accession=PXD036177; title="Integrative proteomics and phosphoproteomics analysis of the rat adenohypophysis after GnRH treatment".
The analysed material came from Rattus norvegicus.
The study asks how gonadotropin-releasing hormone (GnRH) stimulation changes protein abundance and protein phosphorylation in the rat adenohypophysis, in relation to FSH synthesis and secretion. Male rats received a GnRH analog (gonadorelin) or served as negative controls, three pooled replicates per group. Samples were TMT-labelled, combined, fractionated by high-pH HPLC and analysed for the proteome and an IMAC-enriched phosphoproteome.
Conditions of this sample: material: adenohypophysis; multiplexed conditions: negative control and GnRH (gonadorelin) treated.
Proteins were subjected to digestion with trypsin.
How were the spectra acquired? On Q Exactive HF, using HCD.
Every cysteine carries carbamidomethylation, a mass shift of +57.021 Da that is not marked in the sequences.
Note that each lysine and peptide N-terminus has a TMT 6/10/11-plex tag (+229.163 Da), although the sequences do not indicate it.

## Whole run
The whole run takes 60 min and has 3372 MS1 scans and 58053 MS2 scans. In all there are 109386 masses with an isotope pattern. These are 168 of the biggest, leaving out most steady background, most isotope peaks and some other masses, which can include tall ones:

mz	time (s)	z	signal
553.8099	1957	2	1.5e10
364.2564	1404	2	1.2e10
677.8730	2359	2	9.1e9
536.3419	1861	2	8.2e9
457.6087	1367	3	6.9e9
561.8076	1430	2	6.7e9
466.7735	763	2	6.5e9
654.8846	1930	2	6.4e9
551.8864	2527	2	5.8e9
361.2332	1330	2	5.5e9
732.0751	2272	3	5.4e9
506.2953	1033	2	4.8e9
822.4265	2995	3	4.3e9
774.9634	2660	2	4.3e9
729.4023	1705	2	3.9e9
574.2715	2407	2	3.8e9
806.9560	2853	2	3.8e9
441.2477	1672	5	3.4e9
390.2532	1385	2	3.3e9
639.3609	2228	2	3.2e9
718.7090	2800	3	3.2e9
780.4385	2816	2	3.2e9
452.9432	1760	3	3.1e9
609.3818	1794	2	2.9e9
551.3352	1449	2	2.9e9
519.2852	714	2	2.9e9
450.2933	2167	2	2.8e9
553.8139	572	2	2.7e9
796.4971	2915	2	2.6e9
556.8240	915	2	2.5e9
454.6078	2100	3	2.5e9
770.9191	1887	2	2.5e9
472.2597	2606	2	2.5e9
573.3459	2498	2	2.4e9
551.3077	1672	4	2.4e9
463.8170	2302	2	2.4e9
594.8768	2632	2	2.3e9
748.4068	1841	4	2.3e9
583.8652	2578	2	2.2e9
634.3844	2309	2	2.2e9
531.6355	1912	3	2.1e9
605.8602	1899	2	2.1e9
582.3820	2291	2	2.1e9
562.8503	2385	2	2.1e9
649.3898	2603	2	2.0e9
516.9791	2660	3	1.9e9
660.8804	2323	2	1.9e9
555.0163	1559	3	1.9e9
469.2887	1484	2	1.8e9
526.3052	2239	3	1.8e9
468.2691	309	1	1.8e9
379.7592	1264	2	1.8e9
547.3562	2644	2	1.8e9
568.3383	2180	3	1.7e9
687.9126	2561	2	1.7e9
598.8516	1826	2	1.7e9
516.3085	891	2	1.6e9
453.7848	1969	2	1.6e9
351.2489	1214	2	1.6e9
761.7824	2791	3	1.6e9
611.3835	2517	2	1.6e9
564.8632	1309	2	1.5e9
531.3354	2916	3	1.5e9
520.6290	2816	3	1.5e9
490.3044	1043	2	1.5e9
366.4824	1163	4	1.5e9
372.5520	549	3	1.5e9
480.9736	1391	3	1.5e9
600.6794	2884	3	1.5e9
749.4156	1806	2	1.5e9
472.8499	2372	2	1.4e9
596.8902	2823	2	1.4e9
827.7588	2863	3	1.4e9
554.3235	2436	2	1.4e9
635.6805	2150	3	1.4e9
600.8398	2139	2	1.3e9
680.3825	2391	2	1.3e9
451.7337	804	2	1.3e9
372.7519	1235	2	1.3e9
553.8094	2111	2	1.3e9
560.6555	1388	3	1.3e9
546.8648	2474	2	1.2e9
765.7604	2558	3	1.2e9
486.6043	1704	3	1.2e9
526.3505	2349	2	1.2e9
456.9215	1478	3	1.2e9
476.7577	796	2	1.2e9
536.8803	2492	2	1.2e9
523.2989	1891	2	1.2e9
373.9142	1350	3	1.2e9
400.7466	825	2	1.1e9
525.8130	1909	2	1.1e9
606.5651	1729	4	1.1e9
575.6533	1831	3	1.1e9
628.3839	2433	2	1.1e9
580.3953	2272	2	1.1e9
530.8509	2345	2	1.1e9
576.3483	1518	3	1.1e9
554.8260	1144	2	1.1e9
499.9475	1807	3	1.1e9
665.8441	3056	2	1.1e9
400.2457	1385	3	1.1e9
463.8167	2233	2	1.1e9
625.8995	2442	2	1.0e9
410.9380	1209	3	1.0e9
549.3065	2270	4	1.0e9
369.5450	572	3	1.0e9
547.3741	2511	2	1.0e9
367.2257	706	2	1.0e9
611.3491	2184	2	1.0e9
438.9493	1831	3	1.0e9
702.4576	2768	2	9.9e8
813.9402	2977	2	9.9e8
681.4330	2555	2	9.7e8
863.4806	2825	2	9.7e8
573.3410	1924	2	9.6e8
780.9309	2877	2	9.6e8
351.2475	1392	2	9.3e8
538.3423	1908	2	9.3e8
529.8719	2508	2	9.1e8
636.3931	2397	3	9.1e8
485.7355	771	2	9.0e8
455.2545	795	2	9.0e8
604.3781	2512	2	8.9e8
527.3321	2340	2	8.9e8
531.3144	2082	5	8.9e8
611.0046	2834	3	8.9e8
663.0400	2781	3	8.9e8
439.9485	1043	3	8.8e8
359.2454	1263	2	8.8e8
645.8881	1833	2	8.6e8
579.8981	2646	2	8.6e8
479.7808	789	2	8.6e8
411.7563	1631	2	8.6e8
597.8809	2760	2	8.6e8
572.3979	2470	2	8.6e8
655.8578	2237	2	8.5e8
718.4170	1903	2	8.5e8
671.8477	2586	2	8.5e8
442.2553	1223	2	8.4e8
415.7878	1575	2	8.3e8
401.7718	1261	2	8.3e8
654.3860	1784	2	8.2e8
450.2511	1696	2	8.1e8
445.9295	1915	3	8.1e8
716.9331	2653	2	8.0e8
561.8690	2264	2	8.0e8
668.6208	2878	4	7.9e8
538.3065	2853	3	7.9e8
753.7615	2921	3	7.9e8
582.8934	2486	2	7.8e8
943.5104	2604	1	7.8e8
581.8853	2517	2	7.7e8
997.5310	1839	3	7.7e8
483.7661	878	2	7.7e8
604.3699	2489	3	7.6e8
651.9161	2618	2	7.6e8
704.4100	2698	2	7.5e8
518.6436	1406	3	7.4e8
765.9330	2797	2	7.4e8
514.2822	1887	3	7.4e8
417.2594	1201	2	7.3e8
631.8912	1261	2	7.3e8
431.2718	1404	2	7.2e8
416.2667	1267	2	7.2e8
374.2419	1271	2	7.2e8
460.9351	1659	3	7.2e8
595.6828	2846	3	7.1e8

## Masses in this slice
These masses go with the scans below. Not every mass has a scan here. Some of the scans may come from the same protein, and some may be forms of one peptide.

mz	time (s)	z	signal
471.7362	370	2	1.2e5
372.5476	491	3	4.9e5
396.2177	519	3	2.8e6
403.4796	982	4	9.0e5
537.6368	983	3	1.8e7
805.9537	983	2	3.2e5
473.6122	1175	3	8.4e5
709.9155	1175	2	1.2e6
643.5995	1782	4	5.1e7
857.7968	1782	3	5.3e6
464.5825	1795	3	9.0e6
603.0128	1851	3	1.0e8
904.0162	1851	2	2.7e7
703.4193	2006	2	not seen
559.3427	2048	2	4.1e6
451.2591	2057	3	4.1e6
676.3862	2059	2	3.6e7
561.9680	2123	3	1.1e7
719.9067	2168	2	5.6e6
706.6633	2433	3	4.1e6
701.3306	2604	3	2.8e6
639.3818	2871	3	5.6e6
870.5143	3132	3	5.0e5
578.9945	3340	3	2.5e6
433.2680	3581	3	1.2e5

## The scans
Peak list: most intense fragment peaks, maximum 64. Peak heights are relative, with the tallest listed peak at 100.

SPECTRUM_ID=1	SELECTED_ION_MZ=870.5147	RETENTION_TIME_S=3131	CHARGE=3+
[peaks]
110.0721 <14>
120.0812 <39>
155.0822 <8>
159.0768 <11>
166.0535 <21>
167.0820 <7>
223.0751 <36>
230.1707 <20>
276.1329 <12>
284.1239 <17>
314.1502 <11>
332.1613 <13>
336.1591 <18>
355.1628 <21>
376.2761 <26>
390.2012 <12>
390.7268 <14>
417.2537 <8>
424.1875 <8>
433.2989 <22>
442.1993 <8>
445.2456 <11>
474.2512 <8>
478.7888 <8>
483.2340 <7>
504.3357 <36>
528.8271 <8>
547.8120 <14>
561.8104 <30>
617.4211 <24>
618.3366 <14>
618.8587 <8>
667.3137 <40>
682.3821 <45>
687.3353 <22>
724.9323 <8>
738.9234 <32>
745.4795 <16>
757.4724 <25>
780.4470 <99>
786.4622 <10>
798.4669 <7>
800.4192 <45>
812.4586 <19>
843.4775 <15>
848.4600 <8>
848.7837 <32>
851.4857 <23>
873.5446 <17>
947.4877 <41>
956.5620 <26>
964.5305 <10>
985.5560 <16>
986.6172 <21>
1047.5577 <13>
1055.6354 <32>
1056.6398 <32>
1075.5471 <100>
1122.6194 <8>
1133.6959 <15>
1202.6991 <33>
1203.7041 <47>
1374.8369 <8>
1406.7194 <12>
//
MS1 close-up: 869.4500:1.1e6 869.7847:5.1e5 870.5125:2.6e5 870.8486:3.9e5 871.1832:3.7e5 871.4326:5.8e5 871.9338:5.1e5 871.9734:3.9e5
Hits:
  ALVQTQDHLQLFLQQLAGK (confident, 99%)
Protein: ER membrane protein complex subunit 1 (Emc1, A0A8I5ZYA8)
Explained peaks: 682.3821: b10^2; 120.0812: immonium F; 504.3357: y3; 738.9234: b11^2; 561.8104: b8^2; 376.2761: y1; 617.4211: y4; 433.2989: y2; 986.6172: y7; 230.1707: tag ion; 812.4586: b12^2; 873.5446: y6; 745.4795: y5; 985.5560: b7; 1133.6959: y8; 110.0721: immonium H; 1122.6194: b8; 1374.8369: y10
Likely also present: ISNLEGLVFPGEASLAPGSYK (3+), giving 780.4470: y5; 786.4622: b5; 843.4775: b6; 851.4857: y6; 956.5620: b7; 1055.6354: b8; 1202.6991: b9

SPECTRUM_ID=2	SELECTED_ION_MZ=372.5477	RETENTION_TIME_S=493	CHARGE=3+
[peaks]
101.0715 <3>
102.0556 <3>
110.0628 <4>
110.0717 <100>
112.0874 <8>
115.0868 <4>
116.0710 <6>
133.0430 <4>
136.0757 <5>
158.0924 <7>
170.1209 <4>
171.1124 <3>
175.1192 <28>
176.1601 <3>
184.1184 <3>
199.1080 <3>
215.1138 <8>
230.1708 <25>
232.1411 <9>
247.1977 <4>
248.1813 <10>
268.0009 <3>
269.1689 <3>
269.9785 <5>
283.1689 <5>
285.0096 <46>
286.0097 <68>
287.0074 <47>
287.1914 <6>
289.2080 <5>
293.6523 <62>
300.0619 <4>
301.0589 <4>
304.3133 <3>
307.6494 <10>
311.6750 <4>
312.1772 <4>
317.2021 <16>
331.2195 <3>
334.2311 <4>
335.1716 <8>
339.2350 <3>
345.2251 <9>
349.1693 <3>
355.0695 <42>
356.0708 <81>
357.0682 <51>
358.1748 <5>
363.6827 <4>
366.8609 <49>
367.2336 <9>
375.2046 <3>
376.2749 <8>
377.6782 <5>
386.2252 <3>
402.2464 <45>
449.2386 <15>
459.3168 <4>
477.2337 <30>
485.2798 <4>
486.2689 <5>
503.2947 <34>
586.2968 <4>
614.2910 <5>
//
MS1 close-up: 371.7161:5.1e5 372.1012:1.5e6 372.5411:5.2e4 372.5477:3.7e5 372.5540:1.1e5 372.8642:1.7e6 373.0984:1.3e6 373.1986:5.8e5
Hits: no confident match

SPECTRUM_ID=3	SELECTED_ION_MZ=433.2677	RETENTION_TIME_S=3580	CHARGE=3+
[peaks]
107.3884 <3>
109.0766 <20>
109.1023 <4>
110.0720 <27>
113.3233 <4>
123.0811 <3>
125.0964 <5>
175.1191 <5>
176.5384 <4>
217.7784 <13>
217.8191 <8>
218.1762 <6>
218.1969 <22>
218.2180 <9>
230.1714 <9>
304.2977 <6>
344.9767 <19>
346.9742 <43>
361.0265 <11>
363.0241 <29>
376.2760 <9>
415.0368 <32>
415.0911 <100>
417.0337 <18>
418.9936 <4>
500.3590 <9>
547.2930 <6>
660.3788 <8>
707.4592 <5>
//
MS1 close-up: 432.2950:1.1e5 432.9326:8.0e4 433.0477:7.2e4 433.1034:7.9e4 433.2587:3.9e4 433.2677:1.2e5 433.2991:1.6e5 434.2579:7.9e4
Hits: no reliable match

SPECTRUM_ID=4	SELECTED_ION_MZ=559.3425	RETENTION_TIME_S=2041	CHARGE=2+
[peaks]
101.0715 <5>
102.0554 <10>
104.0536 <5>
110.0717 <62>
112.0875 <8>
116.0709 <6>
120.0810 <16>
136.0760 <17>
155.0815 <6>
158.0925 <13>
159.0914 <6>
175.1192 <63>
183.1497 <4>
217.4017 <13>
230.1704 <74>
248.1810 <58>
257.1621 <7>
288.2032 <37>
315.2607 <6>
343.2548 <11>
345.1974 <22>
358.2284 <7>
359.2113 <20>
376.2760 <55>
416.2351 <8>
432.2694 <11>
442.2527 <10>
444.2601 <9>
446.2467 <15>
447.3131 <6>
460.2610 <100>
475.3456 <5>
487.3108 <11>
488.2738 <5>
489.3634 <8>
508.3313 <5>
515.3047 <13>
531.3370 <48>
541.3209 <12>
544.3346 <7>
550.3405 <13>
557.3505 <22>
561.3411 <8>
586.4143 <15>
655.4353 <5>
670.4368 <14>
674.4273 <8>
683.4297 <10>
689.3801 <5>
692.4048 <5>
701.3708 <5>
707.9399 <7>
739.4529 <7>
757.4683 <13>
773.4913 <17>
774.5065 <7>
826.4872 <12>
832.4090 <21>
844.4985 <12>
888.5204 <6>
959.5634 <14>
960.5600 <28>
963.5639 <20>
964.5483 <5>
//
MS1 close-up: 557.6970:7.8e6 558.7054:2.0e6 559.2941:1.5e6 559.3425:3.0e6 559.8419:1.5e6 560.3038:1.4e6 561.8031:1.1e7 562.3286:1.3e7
Hits:
  DVLLSSVR (confident, 99%)
Protein: Phosducin-like protein 3 (Pdcl3, Q4KLJ8)
Explained peaks: 230.1704: tag ion; 175.1192: y1; 557.3505: b3; 345.1974: b1; 773.4913: y7; 670.4368: b4; 757.4683: b5; 550.3405: parent-H2O^2; 158.0925: y1-NH3; 844.4985: b6; 826.4872: b6-H2O; 112.0875: immonium R-NH3; 674.4273: y6; 561.3411: y5; 257.1621: y2-NH3; 739.4529: b5-H2O

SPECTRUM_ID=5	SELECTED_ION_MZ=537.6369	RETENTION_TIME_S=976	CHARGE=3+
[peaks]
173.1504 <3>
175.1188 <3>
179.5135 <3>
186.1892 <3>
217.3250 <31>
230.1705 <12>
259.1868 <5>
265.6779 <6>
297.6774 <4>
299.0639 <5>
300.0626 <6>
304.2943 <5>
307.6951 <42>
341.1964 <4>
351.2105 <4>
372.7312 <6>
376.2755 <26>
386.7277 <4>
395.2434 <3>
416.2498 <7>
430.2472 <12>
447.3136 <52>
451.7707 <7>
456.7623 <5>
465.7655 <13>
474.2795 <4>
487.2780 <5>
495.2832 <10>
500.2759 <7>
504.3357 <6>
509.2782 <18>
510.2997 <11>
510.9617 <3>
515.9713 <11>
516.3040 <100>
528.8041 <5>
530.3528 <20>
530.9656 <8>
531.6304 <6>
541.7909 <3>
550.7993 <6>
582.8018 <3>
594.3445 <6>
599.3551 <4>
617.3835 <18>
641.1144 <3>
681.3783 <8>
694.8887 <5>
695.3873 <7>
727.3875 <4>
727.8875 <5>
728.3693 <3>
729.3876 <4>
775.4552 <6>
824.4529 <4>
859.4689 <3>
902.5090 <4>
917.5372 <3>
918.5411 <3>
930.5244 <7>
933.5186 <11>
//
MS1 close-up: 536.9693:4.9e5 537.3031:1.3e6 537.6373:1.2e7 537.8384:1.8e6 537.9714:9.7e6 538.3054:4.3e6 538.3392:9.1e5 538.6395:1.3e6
Hits:
  RLDSASASM(ox)AK (confident, 99%)
Protein: Long-chain specific acyl-CoA dehydrogenase, mitochondrial (Acadl, P15650)
Explained peaks: 516.3040: parent-CH4SO^3; 447.3136: y2; 307.6951: b3^2; 376.2755: y1; 530.3528: y3-CH4SO; 509.2782: b8^2; 617.3835: y4-CH4SO; 465.7655: b7^2; 230.1705: tag ion; 430.2472: b6^2; 933.5186: y8-CH4SO; 681.3783: y4; 930.5244: b7; 500.2759: b8-H2O^2; 775.4552: y6-CH4SO; 531.6304: parent-H2O^3; 594.3445: y3; 265.6779: y3-CH4SO^2; 456.7623: b7-H2O^2; 297.6774: y3^2; 386.7277: b5^2; 341.1964: y4^2; 351.2105: b4^2; 859.4689: b6; 582.8018: b9^2

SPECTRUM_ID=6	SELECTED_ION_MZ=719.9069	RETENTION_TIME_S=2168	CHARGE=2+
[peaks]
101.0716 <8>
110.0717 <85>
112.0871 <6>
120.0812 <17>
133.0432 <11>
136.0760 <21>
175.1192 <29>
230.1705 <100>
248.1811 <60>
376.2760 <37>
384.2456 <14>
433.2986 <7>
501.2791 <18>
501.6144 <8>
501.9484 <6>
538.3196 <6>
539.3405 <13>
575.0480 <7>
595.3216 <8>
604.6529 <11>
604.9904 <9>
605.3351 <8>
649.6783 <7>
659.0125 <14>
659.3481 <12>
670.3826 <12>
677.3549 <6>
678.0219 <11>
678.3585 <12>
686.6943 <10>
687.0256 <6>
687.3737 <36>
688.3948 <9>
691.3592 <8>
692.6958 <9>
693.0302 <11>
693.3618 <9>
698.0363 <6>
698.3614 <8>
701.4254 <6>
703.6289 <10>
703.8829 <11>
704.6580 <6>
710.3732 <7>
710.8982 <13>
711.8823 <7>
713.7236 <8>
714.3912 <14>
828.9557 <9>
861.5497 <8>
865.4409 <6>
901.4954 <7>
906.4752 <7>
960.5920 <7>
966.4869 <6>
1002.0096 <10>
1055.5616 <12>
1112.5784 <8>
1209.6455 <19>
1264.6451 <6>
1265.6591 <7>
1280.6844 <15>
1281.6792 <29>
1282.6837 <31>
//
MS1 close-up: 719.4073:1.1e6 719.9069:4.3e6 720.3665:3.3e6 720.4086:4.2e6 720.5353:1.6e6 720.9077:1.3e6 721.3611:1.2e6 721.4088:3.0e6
Hits:
  PGPGPLLVGCSR (fairly confident, 90%)
Protein: FMR1 autosomal homolog 2 (Fxr2, A0A8J8YNR6)
Explained peaks: 230.1705: tag ion; 175.1192: y1; 384.2456: b2; 710.8982: parent-H2O^2; 1055.5616: y10; 133.0432: immonium C(cam); 861.5497: b7; 1112.5784: y11; 691.3592: y6; 901.4954: y8; 960.5920: b8; 538.3196: b4; 112.0871: immonium R-NH3

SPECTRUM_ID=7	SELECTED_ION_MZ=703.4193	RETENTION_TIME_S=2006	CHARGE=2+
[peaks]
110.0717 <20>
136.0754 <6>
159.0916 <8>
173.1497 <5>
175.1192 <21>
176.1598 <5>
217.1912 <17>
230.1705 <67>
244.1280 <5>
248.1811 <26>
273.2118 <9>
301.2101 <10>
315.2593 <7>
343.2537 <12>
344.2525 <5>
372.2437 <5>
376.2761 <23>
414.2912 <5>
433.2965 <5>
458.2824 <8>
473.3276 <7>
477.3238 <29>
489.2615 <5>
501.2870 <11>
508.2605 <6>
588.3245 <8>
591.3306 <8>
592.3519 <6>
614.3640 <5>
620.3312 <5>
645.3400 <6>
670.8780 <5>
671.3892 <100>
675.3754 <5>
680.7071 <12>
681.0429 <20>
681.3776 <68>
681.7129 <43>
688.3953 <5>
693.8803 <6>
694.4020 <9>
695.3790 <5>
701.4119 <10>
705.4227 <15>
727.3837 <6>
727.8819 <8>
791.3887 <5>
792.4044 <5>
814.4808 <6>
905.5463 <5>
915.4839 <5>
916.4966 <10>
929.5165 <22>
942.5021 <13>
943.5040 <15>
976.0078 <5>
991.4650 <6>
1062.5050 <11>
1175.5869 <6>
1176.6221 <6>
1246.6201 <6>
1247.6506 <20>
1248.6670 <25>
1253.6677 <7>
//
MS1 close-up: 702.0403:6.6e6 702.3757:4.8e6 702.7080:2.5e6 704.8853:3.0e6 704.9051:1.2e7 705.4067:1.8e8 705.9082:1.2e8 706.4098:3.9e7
Hits:
  AAESIIDTK (confident, 99%)
Protein: RNA polymerase I subunit E (Polr1e, F7ESP7)
Explained peaks: 230.1705: tag ion; 477.3238: y2; 376.2761: y1; 929.5165: b7; 705.4227: y4; 501.2870: b3; 701.4119: b5; 301.2101: b1; 273.2118: a1; 694.4020: parent-H2O^2; 588.3245: b4; 592.3519: y3; 814.4808: b6; 344.2525: a2; 905.5463: y6; 372.2437: b2; 688.3953: y4-NH3

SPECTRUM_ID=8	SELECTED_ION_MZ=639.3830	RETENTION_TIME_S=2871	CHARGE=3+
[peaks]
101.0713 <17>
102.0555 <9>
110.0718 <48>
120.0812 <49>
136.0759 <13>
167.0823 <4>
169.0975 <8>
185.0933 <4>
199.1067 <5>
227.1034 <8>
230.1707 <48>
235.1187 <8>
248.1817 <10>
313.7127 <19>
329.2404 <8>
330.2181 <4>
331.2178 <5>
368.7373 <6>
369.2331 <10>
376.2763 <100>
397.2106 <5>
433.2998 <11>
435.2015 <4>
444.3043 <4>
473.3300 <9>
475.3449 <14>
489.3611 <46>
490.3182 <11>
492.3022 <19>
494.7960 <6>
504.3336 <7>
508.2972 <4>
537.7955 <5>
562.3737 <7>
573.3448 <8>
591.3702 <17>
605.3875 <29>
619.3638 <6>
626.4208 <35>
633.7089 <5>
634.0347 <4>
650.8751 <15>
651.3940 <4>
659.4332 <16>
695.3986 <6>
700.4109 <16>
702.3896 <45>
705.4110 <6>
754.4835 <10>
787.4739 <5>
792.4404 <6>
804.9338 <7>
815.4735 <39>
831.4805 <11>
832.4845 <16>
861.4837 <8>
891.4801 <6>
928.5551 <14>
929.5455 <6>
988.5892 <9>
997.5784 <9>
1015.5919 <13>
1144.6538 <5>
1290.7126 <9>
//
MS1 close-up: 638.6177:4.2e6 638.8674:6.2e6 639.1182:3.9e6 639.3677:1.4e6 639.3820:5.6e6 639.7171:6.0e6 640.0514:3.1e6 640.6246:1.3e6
Hits:
  TIEEIISFQHLK (confident, 99%)
Protein: Volume-regulated anion channel subunit LRRC8D (Lrrc8d, Q5U308)
Explained peaks: 376.2763: y1; 120.0812: immonium F; 230.1707: tag ion; 110.0718: immonium H; 489.3611: y2; 702.3896: b4; 815.4735: b5; 626.4208: y3; 313.7127: y3^2; 101.0713: immonium Q; 928.5551: b6; 1015.5919: b7; 369.2331: y4-NH3^2; 754.4835: y4; 1290.7126: b9; 102.0555: immonium E; 997.5784: b7-H2O; 988.5892: y6; 573.3448: b3; 494.7960: y6^2; 633.7089: parent-NH3^3; 1144.6538: b8-H2O; 331.2178: b1; 787.4739: a5; 444.3043: b2

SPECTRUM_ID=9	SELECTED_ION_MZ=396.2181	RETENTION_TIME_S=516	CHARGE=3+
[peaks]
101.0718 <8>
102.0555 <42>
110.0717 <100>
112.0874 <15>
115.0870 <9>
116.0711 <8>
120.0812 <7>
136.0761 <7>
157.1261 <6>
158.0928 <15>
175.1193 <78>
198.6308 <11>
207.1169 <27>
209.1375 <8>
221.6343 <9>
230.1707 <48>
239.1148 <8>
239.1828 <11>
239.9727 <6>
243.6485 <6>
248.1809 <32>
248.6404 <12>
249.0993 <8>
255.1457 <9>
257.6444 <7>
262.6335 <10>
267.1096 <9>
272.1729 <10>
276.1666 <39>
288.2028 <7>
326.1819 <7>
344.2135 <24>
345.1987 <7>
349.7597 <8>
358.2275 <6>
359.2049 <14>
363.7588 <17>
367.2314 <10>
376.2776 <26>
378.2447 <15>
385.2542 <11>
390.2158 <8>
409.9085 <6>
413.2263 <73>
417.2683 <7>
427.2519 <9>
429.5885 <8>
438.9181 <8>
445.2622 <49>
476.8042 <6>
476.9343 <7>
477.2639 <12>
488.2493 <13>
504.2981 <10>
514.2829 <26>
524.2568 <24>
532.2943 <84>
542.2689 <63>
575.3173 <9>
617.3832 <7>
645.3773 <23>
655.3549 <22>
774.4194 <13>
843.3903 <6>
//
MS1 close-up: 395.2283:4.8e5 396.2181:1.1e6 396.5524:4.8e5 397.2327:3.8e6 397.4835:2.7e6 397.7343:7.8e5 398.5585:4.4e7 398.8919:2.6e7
Hits:
  NTSLEHTR (confident, 99%)
Protein: Protein disulfide-isomerase TMX3 (Tmx3, M0R402)
Explained peaks: 110.0717: immonium H; 532.2943: b3; 175.1193: y1; 413.2263: y3; 542.2689: y4; 445.2622: b2; 230.1707: tag ion; 102.0555: immonium E; 276.1666: y2; 207.1169: y3^2; 514.2829: b3-H2O; 524.2568: y4-H2O; 344.2135: b1; 645.3773: b4; 655.3549: y5; 112.0874: immonium R-NH3; 158.0928: y1-NH3; 774.4194: b5; 504.2981: a3; 262.6335: y4-H2O^2; 427.2519: b2-H2O; 267.1096: int. EH; 390.2158: parent-H2O^3; 249.0993: int. EH-H2O; 239.1148: int. HT; 617.3832: a4; 417.2683: a2

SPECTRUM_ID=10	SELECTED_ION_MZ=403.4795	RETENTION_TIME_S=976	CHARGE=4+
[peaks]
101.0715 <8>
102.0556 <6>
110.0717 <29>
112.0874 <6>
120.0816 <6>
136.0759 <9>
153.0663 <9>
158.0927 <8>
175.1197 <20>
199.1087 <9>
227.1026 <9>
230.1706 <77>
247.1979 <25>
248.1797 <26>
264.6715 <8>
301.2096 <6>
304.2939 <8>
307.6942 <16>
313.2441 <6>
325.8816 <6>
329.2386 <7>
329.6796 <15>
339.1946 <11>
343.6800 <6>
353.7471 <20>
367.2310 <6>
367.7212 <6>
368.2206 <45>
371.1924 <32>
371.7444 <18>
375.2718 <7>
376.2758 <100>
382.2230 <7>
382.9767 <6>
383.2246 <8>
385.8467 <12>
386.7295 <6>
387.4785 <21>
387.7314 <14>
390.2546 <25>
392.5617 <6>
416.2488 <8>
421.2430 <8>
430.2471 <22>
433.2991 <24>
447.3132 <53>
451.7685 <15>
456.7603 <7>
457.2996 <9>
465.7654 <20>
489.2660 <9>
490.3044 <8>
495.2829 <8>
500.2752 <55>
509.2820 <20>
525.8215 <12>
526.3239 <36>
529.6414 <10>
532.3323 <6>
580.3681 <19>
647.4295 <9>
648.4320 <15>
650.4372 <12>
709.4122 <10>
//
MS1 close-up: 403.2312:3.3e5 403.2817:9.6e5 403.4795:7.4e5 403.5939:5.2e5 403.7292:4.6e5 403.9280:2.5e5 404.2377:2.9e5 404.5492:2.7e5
Same neutral mass as scan 5, at another charge and at about the same time. Recurring here: scan 5's b3^2, b5^2, b6^2, b7^2, b8^2, y1 and y2.
Hits:
  RLDSASASM(ox)AK (confident, 99%)
Protein: Long-chain specific acyl-CoA dehydrogenase, mitochondrial (Acadl, P15650)
Explained peaks: 376.2758: y1; 230.1706: tag ion; 500.2752: b8-H2O^2; 447.3132: y2; 430.2471: b6^2; 387.4785: parent-CH4SO^4; 465.7654: b7^2; 509.2820: b8^2; 307.6942: b3^2; 387.7314: parent-CH4SO^4 M+1; 421.2430: b6-H2O^2; 456.7603: b7-H2O^2; 112.0874: immonium R-NH3; 386.7295: b5^2

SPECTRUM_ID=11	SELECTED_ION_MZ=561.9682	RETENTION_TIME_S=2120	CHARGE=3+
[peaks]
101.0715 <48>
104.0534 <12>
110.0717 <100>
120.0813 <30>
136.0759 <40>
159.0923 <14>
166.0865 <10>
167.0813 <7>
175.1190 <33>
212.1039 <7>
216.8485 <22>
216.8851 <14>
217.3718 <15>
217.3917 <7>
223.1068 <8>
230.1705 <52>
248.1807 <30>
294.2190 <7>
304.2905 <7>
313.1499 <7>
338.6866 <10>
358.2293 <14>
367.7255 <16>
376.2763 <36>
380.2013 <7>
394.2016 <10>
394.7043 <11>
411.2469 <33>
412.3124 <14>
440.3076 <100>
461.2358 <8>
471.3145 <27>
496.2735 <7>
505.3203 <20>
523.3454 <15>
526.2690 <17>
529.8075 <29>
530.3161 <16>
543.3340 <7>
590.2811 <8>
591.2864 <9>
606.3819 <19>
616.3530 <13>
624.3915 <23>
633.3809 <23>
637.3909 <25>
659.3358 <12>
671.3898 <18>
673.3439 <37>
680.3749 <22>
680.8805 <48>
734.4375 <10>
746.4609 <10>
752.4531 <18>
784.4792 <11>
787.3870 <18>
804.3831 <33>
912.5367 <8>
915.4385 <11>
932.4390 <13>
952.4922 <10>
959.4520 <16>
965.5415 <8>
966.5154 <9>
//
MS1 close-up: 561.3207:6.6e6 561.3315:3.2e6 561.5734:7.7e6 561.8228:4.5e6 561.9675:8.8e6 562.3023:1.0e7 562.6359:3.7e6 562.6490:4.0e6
Hits:
  PLPSQQMFDHVR (confident, 99%)
Protein: Protein disulfide-isomerase TMX3 (Tmx3, M0R402)
Explained peaks: 110.0717: immonium H; 440.3076: b2; 230.1705: tag ion; 101.0715: immonium Q; 673.3439: y5; 411.2469: y3; 804.3831: y6; 175.1190: y1; 120.0813: immonium F; 624.3915: b4; 606.3819: b4-H2O; 752.4531: b5; 526.2690: y4; 412.3124: a2; 932.4390: y7; 104.0534: immonium M; 734.4375: b5-H2O; 313.1499: int. PSQ

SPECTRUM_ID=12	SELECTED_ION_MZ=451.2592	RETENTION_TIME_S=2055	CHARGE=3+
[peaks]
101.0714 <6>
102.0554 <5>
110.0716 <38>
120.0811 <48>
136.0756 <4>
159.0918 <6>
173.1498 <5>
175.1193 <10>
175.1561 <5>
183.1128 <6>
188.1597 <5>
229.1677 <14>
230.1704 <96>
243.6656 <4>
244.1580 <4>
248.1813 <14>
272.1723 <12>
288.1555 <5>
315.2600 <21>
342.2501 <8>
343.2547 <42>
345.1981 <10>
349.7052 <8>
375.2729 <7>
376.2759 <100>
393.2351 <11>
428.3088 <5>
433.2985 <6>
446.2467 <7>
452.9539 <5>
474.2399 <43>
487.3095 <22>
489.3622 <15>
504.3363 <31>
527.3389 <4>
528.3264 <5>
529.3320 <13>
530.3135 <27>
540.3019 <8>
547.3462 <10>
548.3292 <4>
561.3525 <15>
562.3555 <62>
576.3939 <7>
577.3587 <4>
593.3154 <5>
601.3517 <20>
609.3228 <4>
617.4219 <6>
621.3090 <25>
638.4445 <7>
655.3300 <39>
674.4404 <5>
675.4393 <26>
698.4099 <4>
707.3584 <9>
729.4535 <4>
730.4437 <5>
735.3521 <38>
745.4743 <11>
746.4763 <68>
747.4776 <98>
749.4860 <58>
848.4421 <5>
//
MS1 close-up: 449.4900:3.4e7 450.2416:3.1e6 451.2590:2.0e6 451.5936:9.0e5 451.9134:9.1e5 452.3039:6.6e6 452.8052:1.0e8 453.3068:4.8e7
Hits:
  DEFNLQK (confident, 99%)
Protein: ER membrane protein complex subunit 1 (Emc1, A0A8I5ZYA8)
Explained peaks: 376.2759: y1; 230.1704: tag ion; 120.0811: immonium F; 474.2399: b2; 735.3521: b4; 504.3363: y2; 621.3090: b3; 487.3095: y2-NH3; 345.1981: b1; 707.3584: a4; 446.2467: a2; 101.0714: immonium Q; 617.4219: y3; 593.3154: a3; 102.0554: immonium E; 848.4421: b5; 244.1580: y2-NH3^2

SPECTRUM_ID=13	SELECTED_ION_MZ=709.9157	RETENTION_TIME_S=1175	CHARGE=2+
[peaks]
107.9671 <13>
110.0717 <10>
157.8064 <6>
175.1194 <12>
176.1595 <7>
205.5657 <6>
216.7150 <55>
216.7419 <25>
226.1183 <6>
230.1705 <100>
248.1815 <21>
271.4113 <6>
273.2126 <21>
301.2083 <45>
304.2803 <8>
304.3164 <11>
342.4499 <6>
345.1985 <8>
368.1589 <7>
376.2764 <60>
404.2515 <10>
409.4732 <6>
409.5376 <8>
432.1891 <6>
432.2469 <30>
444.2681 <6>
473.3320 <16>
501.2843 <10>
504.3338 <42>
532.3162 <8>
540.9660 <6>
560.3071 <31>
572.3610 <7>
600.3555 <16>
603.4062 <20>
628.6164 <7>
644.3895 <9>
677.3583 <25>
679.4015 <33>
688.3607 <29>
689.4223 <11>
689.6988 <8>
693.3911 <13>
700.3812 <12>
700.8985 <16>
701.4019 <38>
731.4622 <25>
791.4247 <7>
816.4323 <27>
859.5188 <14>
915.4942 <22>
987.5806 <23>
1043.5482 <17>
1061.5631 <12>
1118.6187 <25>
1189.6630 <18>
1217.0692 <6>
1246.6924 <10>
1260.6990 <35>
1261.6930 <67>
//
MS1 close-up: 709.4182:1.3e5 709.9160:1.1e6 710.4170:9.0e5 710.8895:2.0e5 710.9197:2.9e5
Hits:
  AMQQQVQK (confident, 99%)
Protein: Hsp70-binding protein 1 (Hspbp1, Q6IMX7)
Explained peaks: 230.1705: tag ion; 376.2764: y1; 301.2083: b1; 504.3338: y2; 701.4019: parent-NH3^2; 560.3071: b3; 432.2469: b2; 688.3607: b4; 816.4323: b5; 731.4622: y4; 1118.6187: y7; 987.5806: y6; 915.4942: b6; 273.2126: a1; 603.4062: y3; 1043.5482: b7; 700.8985: parent-H2O^2; 859.5188: y5; 404.2515: a2; 532.3162: a3

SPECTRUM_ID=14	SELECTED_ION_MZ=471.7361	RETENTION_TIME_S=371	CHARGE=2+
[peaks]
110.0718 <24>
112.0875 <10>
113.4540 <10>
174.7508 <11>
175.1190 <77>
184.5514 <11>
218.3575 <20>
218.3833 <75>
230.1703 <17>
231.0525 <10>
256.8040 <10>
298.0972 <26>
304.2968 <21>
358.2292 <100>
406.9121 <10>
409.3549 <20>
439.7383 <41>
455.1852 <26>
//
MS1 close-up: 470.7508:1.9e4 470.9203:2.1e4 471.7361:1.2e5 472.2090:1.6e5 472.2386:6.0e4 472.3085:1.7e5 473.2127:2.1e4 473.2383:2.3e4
Hits: unassigned

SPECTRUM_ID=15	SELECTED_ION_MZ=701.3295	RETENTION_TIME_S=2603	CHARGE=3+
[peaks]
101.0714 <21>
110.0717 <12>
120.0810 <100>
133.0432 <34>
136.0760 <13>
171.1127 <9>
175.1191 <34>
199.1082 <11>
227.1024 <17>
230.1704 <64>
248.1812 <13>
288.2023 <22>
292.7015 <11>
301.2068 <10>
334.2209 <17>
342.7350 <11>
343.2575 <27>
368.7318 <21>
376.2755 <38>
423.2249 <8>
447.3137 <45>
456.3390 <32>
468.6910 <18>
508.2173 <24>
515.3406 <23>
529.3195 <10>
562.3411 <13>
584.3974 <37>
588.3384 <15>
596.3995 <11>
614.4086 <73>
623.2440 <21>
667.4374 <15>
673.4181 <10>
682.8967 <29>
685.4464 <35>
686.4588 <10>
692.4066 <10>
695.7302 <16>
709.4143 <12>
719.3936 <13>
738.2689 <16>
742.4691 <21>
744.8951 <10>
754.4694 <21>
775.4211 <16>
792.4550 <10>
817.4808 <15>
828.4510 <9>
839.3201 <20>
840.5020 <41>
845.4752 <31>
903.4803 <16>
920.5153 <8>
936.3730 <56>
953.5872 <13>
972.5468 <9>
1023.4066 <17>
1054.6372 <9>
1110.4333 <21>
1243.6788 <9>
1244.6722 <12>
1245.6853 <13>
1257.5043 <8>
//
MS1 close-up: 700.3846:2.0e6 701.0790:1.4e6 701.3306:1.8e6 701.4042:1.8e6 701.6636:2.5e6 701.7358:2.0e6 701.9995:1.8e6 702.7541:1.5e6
Hits:
  LLQTCFSSPTDDSMDR (confident, 99%)
Protein: Hsp70-binding protein 1 (Hspbp1, Q6IMX7)
Explained peaks: 120.0810: immonium F; 230.1704: tag ion; 936.3730: y8; 584.3974: b3; 685.4464: b4; 175.1191: y1; 133.0432: immonium C(cam); 456.3390: b2; 845.4752: b5; 343.2575: b1; 508.2173: y4; 101.0714: immonium Q; 623.2440: y5; 1110.4333: y10; 839.3201: y7; 468.6910: y8^2; 1023.4066: y9; 738.2689: y6; 817.4808: a5; 667.4374: b4-H2O; 828.4510: b5-NH3; 1257.5043: y11

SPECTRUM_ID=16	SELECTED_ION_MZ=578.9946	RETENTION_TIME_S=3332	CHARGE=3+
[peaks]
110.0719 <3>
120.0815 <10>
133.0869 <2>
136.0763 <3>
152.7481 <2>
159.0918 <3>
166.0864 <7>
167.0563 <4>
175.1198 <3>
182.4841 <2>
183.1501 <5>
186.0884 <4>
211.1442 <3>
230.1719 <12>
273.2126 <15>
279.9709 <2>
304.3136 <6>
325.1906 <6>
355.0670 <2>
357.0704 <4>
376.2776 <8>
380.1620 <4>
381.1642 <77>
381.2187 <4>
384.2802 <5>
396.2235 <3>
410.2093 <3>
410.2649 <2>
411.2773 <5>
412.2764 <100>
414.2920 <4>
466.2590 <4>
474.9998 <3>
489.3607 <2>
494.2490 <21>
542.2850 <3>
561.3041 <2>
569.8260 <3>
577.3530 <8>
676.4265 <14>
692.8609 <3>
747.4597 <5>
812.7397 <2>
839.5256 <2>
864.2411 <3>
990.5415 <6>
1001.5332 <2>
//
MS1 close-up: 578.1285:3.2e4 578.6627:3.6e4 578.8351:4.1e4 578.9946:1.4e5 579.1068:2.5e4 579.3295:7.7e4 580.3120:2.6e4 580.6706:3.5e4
Hits: none found

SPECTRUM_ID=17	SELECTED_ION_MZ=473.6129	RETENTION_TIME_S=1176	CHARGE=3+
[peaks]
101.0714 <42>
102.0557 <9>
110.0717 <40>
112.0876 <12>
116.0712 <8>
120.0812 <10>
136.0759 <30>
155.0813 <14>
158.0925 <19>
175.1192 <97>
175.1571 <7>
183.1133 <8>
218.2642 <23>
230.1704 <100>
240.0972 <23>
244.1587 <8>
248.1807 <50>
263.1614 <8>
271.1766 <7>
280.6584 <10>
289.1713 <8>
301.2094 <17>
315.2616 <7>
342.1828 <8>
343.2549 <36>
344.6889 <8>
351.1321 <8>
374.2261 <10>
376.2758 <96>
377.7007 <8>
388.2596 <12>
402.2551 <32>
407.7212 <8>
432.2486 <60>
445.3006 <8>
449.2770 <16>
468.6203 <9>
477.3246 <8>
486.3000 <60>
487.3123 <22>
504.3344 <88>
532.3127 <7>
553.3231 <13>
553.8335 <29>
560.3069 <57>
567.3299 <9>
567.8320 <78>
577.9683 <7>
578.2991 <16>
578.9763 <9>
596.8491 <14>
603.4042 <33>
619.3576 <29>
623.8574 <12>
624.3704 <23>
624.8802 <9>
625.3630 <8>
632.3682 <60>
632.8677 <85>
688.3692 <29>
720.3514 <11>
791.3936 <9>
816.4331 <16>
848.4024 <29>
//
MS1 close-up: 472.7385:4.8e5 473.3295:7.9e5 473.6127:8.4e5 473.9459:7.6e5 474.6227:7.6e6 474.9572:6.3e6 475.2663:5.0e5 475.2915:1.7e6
The same neutral mass as scan 13, at another charge and at about the same time. Recurring here: that scan's b1, b2, b3, b4, b5, y1, y2 and y3.
Hits:
  AMQQQVQK (confident, 99%)
Protein: Hsp70-binding protein 1 (Hspbp1, Q6IMX7)
Explained peaks: 230.1704: tag ion; 376.2758: y1; 504.3344: y2; 432.2486: b2; 560.3069: b3; 101.0714: immonium Q; 603.4042: y3; 688.3692: b4; 487.3123: y2-NH3; 301.2094: b1; 816.4331: b5; 244.1587: y2-NH3^2; 532.3127: a3

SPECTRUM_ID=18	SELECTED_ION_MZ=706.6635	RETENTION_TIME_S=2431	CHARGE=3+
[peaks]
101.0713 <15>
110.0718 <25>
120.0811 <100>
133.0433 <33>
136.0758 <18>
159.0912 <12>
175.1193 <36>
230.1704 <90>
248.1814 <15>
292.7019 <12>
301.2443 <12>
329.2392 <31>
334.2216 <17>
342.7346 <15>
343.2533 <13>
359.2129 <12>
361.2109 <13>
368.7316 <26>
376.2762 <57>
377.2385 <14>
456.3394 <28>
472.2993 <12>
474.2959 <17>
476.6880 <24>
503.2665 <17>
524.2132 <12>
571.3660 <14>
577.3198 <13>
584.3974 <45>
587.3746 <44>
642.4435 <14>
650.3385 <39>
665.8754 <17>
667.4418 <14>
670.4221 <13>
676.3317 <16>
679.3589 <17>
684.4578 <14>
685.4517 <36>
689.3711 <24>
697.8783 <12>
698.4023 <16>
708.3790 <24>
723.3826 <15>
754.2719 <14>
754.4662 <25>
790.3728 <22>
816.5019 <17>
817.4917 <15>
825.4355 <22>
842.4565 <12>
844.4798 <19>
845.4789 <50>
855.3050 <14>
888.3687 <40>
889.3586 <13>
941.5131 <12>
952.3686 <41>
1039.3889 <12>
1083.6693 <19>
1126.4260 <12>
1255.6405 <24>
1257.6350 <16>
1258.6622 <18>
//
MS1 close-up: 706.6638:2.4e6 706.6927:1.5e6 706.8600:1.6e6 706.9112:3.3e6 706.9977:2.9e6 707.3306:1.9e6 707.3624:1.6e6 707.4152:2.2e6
Relative to scan 15, this peptide measures about 16.00 Da heavier. Shared peaks include scan 15's b1, b2, b3, b4, b5 and y1. Moved by the same mass, divided by the ion's charge: that scan's y4 to 524.2132, y6 to 754.2719, y7 to 855.3050, y8 to 952.3686, y8^2 to 476.6880.
Hits:
  LLQTCFSSPTDDSM(ox)DR (confident, 99%)
Protein: Hsp70-binding protein 1 (Hspbp1, Q6IMX7)
Explained peaks: 120.0811: immonium F; 230.1704: tag ion; 845.4789: b5; 584.3974: b3; 952.3686: y8; 888.3687: y15^2; 685.4517: b4; 175.1193: y1; 133.0433: immonium C(cam); 456.3394: b2; 476.6880: y8^2; 101.0713: immonium Q; 855.3050: y7; 667.4418: b4-H2O; 754.2719: y6; 343.2533: b1; 524.2132: y4; 1039.3889: y9; 1126.4260: y10

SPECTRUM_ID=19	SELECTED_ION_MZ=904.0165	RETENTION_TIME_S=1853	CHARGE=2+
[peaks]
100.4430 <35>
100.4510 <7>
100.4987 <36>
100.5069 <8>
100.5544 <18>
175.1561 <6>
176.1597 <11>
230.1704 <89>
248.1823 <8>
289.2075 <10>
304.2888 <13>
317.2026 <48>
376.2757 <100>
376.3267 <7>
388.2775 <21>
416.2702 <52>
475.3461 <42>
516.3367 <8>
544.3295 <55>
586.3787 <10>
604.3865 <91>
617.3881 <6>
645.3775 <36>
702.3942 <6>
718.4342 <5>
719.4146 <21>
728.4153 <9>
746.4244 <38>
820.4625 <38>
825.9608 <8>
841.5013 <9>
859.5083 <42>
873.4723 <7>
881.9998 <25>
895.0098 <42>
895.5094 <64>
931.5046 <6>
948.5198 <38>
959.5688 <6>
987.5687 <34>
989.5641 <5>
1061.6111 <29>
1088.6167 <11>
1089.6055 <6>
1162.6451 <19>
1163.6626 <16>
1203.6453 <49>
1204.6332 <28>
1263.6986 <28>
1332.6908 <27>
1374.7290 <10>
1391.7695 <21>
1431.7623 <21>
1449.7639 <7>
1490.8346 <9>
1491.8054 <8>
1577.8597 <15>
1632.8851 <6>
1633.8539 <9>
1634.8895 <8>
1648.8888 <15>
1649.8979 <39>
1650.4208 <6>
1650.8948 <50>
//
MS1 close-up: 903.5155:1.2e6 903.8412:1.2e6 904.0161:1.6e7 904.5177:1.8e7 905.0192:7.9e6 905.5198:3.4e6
Hits:
  SVQTTLQTDEVK (confident, 99%)
Protein: Erlin-2 (Erlin2, B5DEH2)
Explained peaks: 376.2757: y1; 604.3865: y3; 230.1704: tag ion; 895.5094: parent-NH3^2; 544.3295: b3; 416.2702: b2; 1203.6453: b9; 317.2026: b1; 475.3461: y2; 895.0098: parent-H2O^2; 859.5083: b6; 820.4625: y5; 948.5198: y6; 746.4244: b5; 645.3775: b4; 987.5687: b7; 1061.6111: y7; 1263.6986: y9; 1332.6908: b10; 1391.7695: y10; 388.2775: a2; 719.4146: y4; 1431.7623: b11; 1162.6451: y8; 1088.6167: b8; 289.2075: a1; 1374.7290: y10-NH3; 586.3787: y3-H2O; 728.4153: b5-H2O; 1490.8346: y11; 841.5013: b6-H2O; 516.3367: a3; 931.5046: y6-NH3; 959.5688: a7; 702.3942: y4-NH3; 718.4342: a5

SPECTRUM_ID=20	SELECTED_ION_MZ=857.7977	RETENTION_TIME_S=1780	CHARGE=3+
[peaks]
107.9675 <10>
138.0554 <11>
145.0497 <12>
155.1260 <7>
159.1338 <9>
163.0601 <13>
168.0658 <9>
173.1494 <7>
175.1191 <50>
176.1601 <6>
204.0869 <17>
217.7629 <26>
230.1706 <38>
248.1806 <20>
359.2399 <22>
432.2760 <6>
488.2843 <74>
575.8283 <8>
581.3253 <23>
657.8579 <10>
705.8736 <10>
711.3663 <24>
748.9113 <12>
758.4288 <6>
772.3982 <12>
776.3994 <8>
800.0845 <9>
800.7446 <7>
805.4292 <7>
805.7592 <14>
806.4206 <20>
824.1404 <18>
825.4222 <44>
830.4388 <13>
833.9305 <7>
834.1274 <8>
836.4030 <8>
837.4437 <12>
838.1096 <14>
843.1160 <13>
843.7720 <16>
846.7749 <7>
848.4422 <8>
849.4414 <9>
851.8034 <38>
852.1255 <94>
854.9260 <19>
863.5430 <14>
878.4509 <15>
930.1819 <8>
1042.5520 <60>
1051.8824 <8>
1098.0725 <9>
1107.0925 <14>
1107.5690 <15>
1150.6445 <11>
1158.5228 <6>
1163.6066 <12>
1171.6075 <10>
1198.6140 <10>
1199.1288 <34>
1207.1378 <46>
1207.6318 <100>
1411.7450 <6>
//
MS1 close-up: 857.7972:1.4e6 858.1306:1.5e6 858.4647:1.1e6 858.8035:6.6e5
Hits:
  FKEGTEMENSKDELAR (confident, 99%)
Protein: Nucleotide exchange factor SIL1 (Sil1, Q6P6S4)
Explained peaks: 852.1255: parent-NH3^3; 488.2843: y4; 1042.5520: b12^2; 175.1191: y1; 230.1706: tag ion; 851.8034: parent-H2O^3; 1199.1288: b15^2; 711.3663: y10^2; 581.3253: y8^2; 359.2399: y3; 806.4206: b10^2; 854.9260: y13^2; 1107.0925: b13^2; 863.5430: b3; 1163.6066: b14^2; 1150.6445: b6; 705.8736: b8^2; 1098.0725: y15^2; 575.8283: b6^2; 432.2760: b3^2

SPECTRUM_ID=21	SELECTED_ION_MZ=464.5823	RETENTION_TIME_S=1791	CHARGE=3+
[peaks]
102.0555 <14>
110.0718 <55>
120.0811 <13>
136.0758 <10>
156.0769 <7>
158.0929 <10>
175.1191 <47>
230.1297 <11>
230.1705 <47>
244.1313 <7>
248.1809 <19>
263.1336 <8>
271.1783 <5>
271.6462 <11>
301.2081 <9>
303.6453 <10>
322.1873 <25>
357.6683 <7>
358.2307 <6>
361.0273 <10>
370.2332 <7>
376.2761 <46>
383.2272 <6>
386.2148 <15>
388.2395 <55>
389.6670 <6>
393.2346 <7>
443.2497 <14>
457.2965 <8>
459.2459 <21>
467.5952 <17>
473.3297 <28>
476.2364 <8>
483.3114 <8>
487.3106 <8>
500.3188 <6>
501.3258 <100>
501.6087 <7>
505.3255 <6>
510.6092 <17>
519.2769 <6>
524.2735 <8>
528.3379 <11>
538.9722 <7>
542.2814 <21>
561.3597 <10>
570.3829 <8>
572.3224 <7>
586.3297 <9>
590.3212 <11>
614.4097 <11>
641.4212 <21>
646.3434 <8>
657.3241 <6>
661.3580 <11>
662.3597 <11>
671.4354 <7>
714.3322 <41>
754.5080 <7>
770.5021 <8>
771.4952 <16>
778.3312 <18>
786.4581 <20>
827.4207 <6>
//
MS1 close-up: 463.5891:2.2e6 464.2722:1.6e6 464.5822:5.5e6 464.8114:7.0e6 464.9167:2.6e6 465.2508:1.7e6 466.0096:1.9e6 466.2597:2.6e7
Hits:
  ASLLGDM(ox)HFR (confident, 99%)
Protein: FMR1 autosomal homolog 2 (Fxr2, A0A8J8YNR6)
Explained peaks: 501.3258: b3; 110.0718: immonium H; 388.2395: b2; 175.1191: y1; 230.1705: tag ion; 714.3322: y6-CH4SO; 473.3297: a3; 322.1873: y2; 542.2814: y4-CH4SO; 459.2459: y3; 786.4581: b6; 778.3312: y6; 443.2497: parent-CH4SO^3; 120.0811: immonium F; 614.4097: b4; 230.1297: y3^2; 271.6462: y4-CH4SO^2; 158.0929: y1-NH3; 303.6453: y4^2; 301.2081: b1; 483.3114: b3-H2O; 671.4354: b5; 357.6683: y6-CH4SO^2; 370.2332: b2-H2O; 389.6670: y6^2; 827.4207: y7-CH4SO

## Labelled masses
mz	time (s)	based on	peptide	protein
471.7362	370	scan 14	unlabelled	-
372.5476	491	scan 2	unlabelled	-
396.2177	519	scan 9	NTSLEHTR	Tmx3
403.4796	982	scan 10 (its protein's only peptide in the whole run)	RLDSASASM(ox)AK	Acadl (rests on one peptide)
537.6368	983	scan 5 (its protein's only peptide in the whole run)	RLDSASASM(ox)AK	Acadl (rests on one peptide)
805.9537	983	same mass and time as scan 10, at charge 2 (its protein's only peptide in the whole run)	RLDSASASM(ox)AK	Acadl (rests on one peptide)
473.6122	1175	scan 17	AMQQQVQK	Hspbp1
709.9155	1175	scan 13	AMQQQVQK	Hspbp1
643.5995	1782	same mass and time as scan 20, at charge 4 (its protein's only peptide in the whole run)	FKEGTEMENSKDELAR	Sil1 (rests on one peptide)
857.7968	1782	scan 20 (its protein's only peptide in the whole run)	FKEGTEMENSKDELAR	Sil1 (rests on one peptide)
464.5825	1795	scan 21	ASLLGDM(ox)HFR	Fxr2
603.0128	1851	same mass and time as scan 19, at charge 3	SVQTTLQTDEVK	Erlin2
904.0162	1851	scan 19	SVQTTLQTDEVK	Erlin2
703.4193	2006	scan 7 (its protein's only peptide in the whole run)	AAESIIDTK	Polr1e (rests on one peptide)
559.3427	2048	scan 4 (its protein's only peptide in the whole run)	DVLLSSVR	Pdcl3 (rests on one peptide)
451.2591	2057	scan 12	DEFNLQK	Emc1
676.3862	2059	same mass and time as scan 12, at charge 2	DEFNLQK	Emc1
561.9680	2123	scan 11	PLPSQQMFDHVR	Tmx3
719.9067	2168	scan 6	PGPGPLLVGCSR	Fxr2
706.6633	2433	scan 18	LLQTCFSSPTDDSM(ox)DR	Hspbp1
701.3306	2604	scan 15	LLQTCFSSPTDDSMDR	Hspbp1
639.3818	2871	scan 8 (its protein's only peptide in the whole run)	TIEEIISFQHLK	Lrrc8d (rests on one peptide)
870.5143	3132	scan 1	ALVQTQDHLQLFLQQLAGK	Emc1
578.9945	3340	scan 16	unlabelled	-
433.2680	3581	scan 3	unlabelled	-

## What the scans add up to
- Scans 1 and 12: 2 peptides of ER membrane protein complex subunit 1 (Emc1, A0A8I5ZYA8). These scans cover residues 421-439 and 531-537 of its 996 residues.
- Scans 6 and 21: 2 peptides of FMR1 autosomal homolog 2 (Fxr2, A0A8J8YNR6). These scans cover residues 15-26 and 265-274 of its 749 residues.
- Scans 9 and 11: 2 peptides of Protein disulfide-isomerase TMX3 (Tmx3, M0R402). These scans cover residues 153-164 and 275-282 of its 470 residues.
- Scans 13, 15, 17 and 18: 2 peptides of Hsp70-binding protein 1 (Hspbp1, Q6IMX7). These scans cover residues 236-243 and 342-357 of its 357 residues.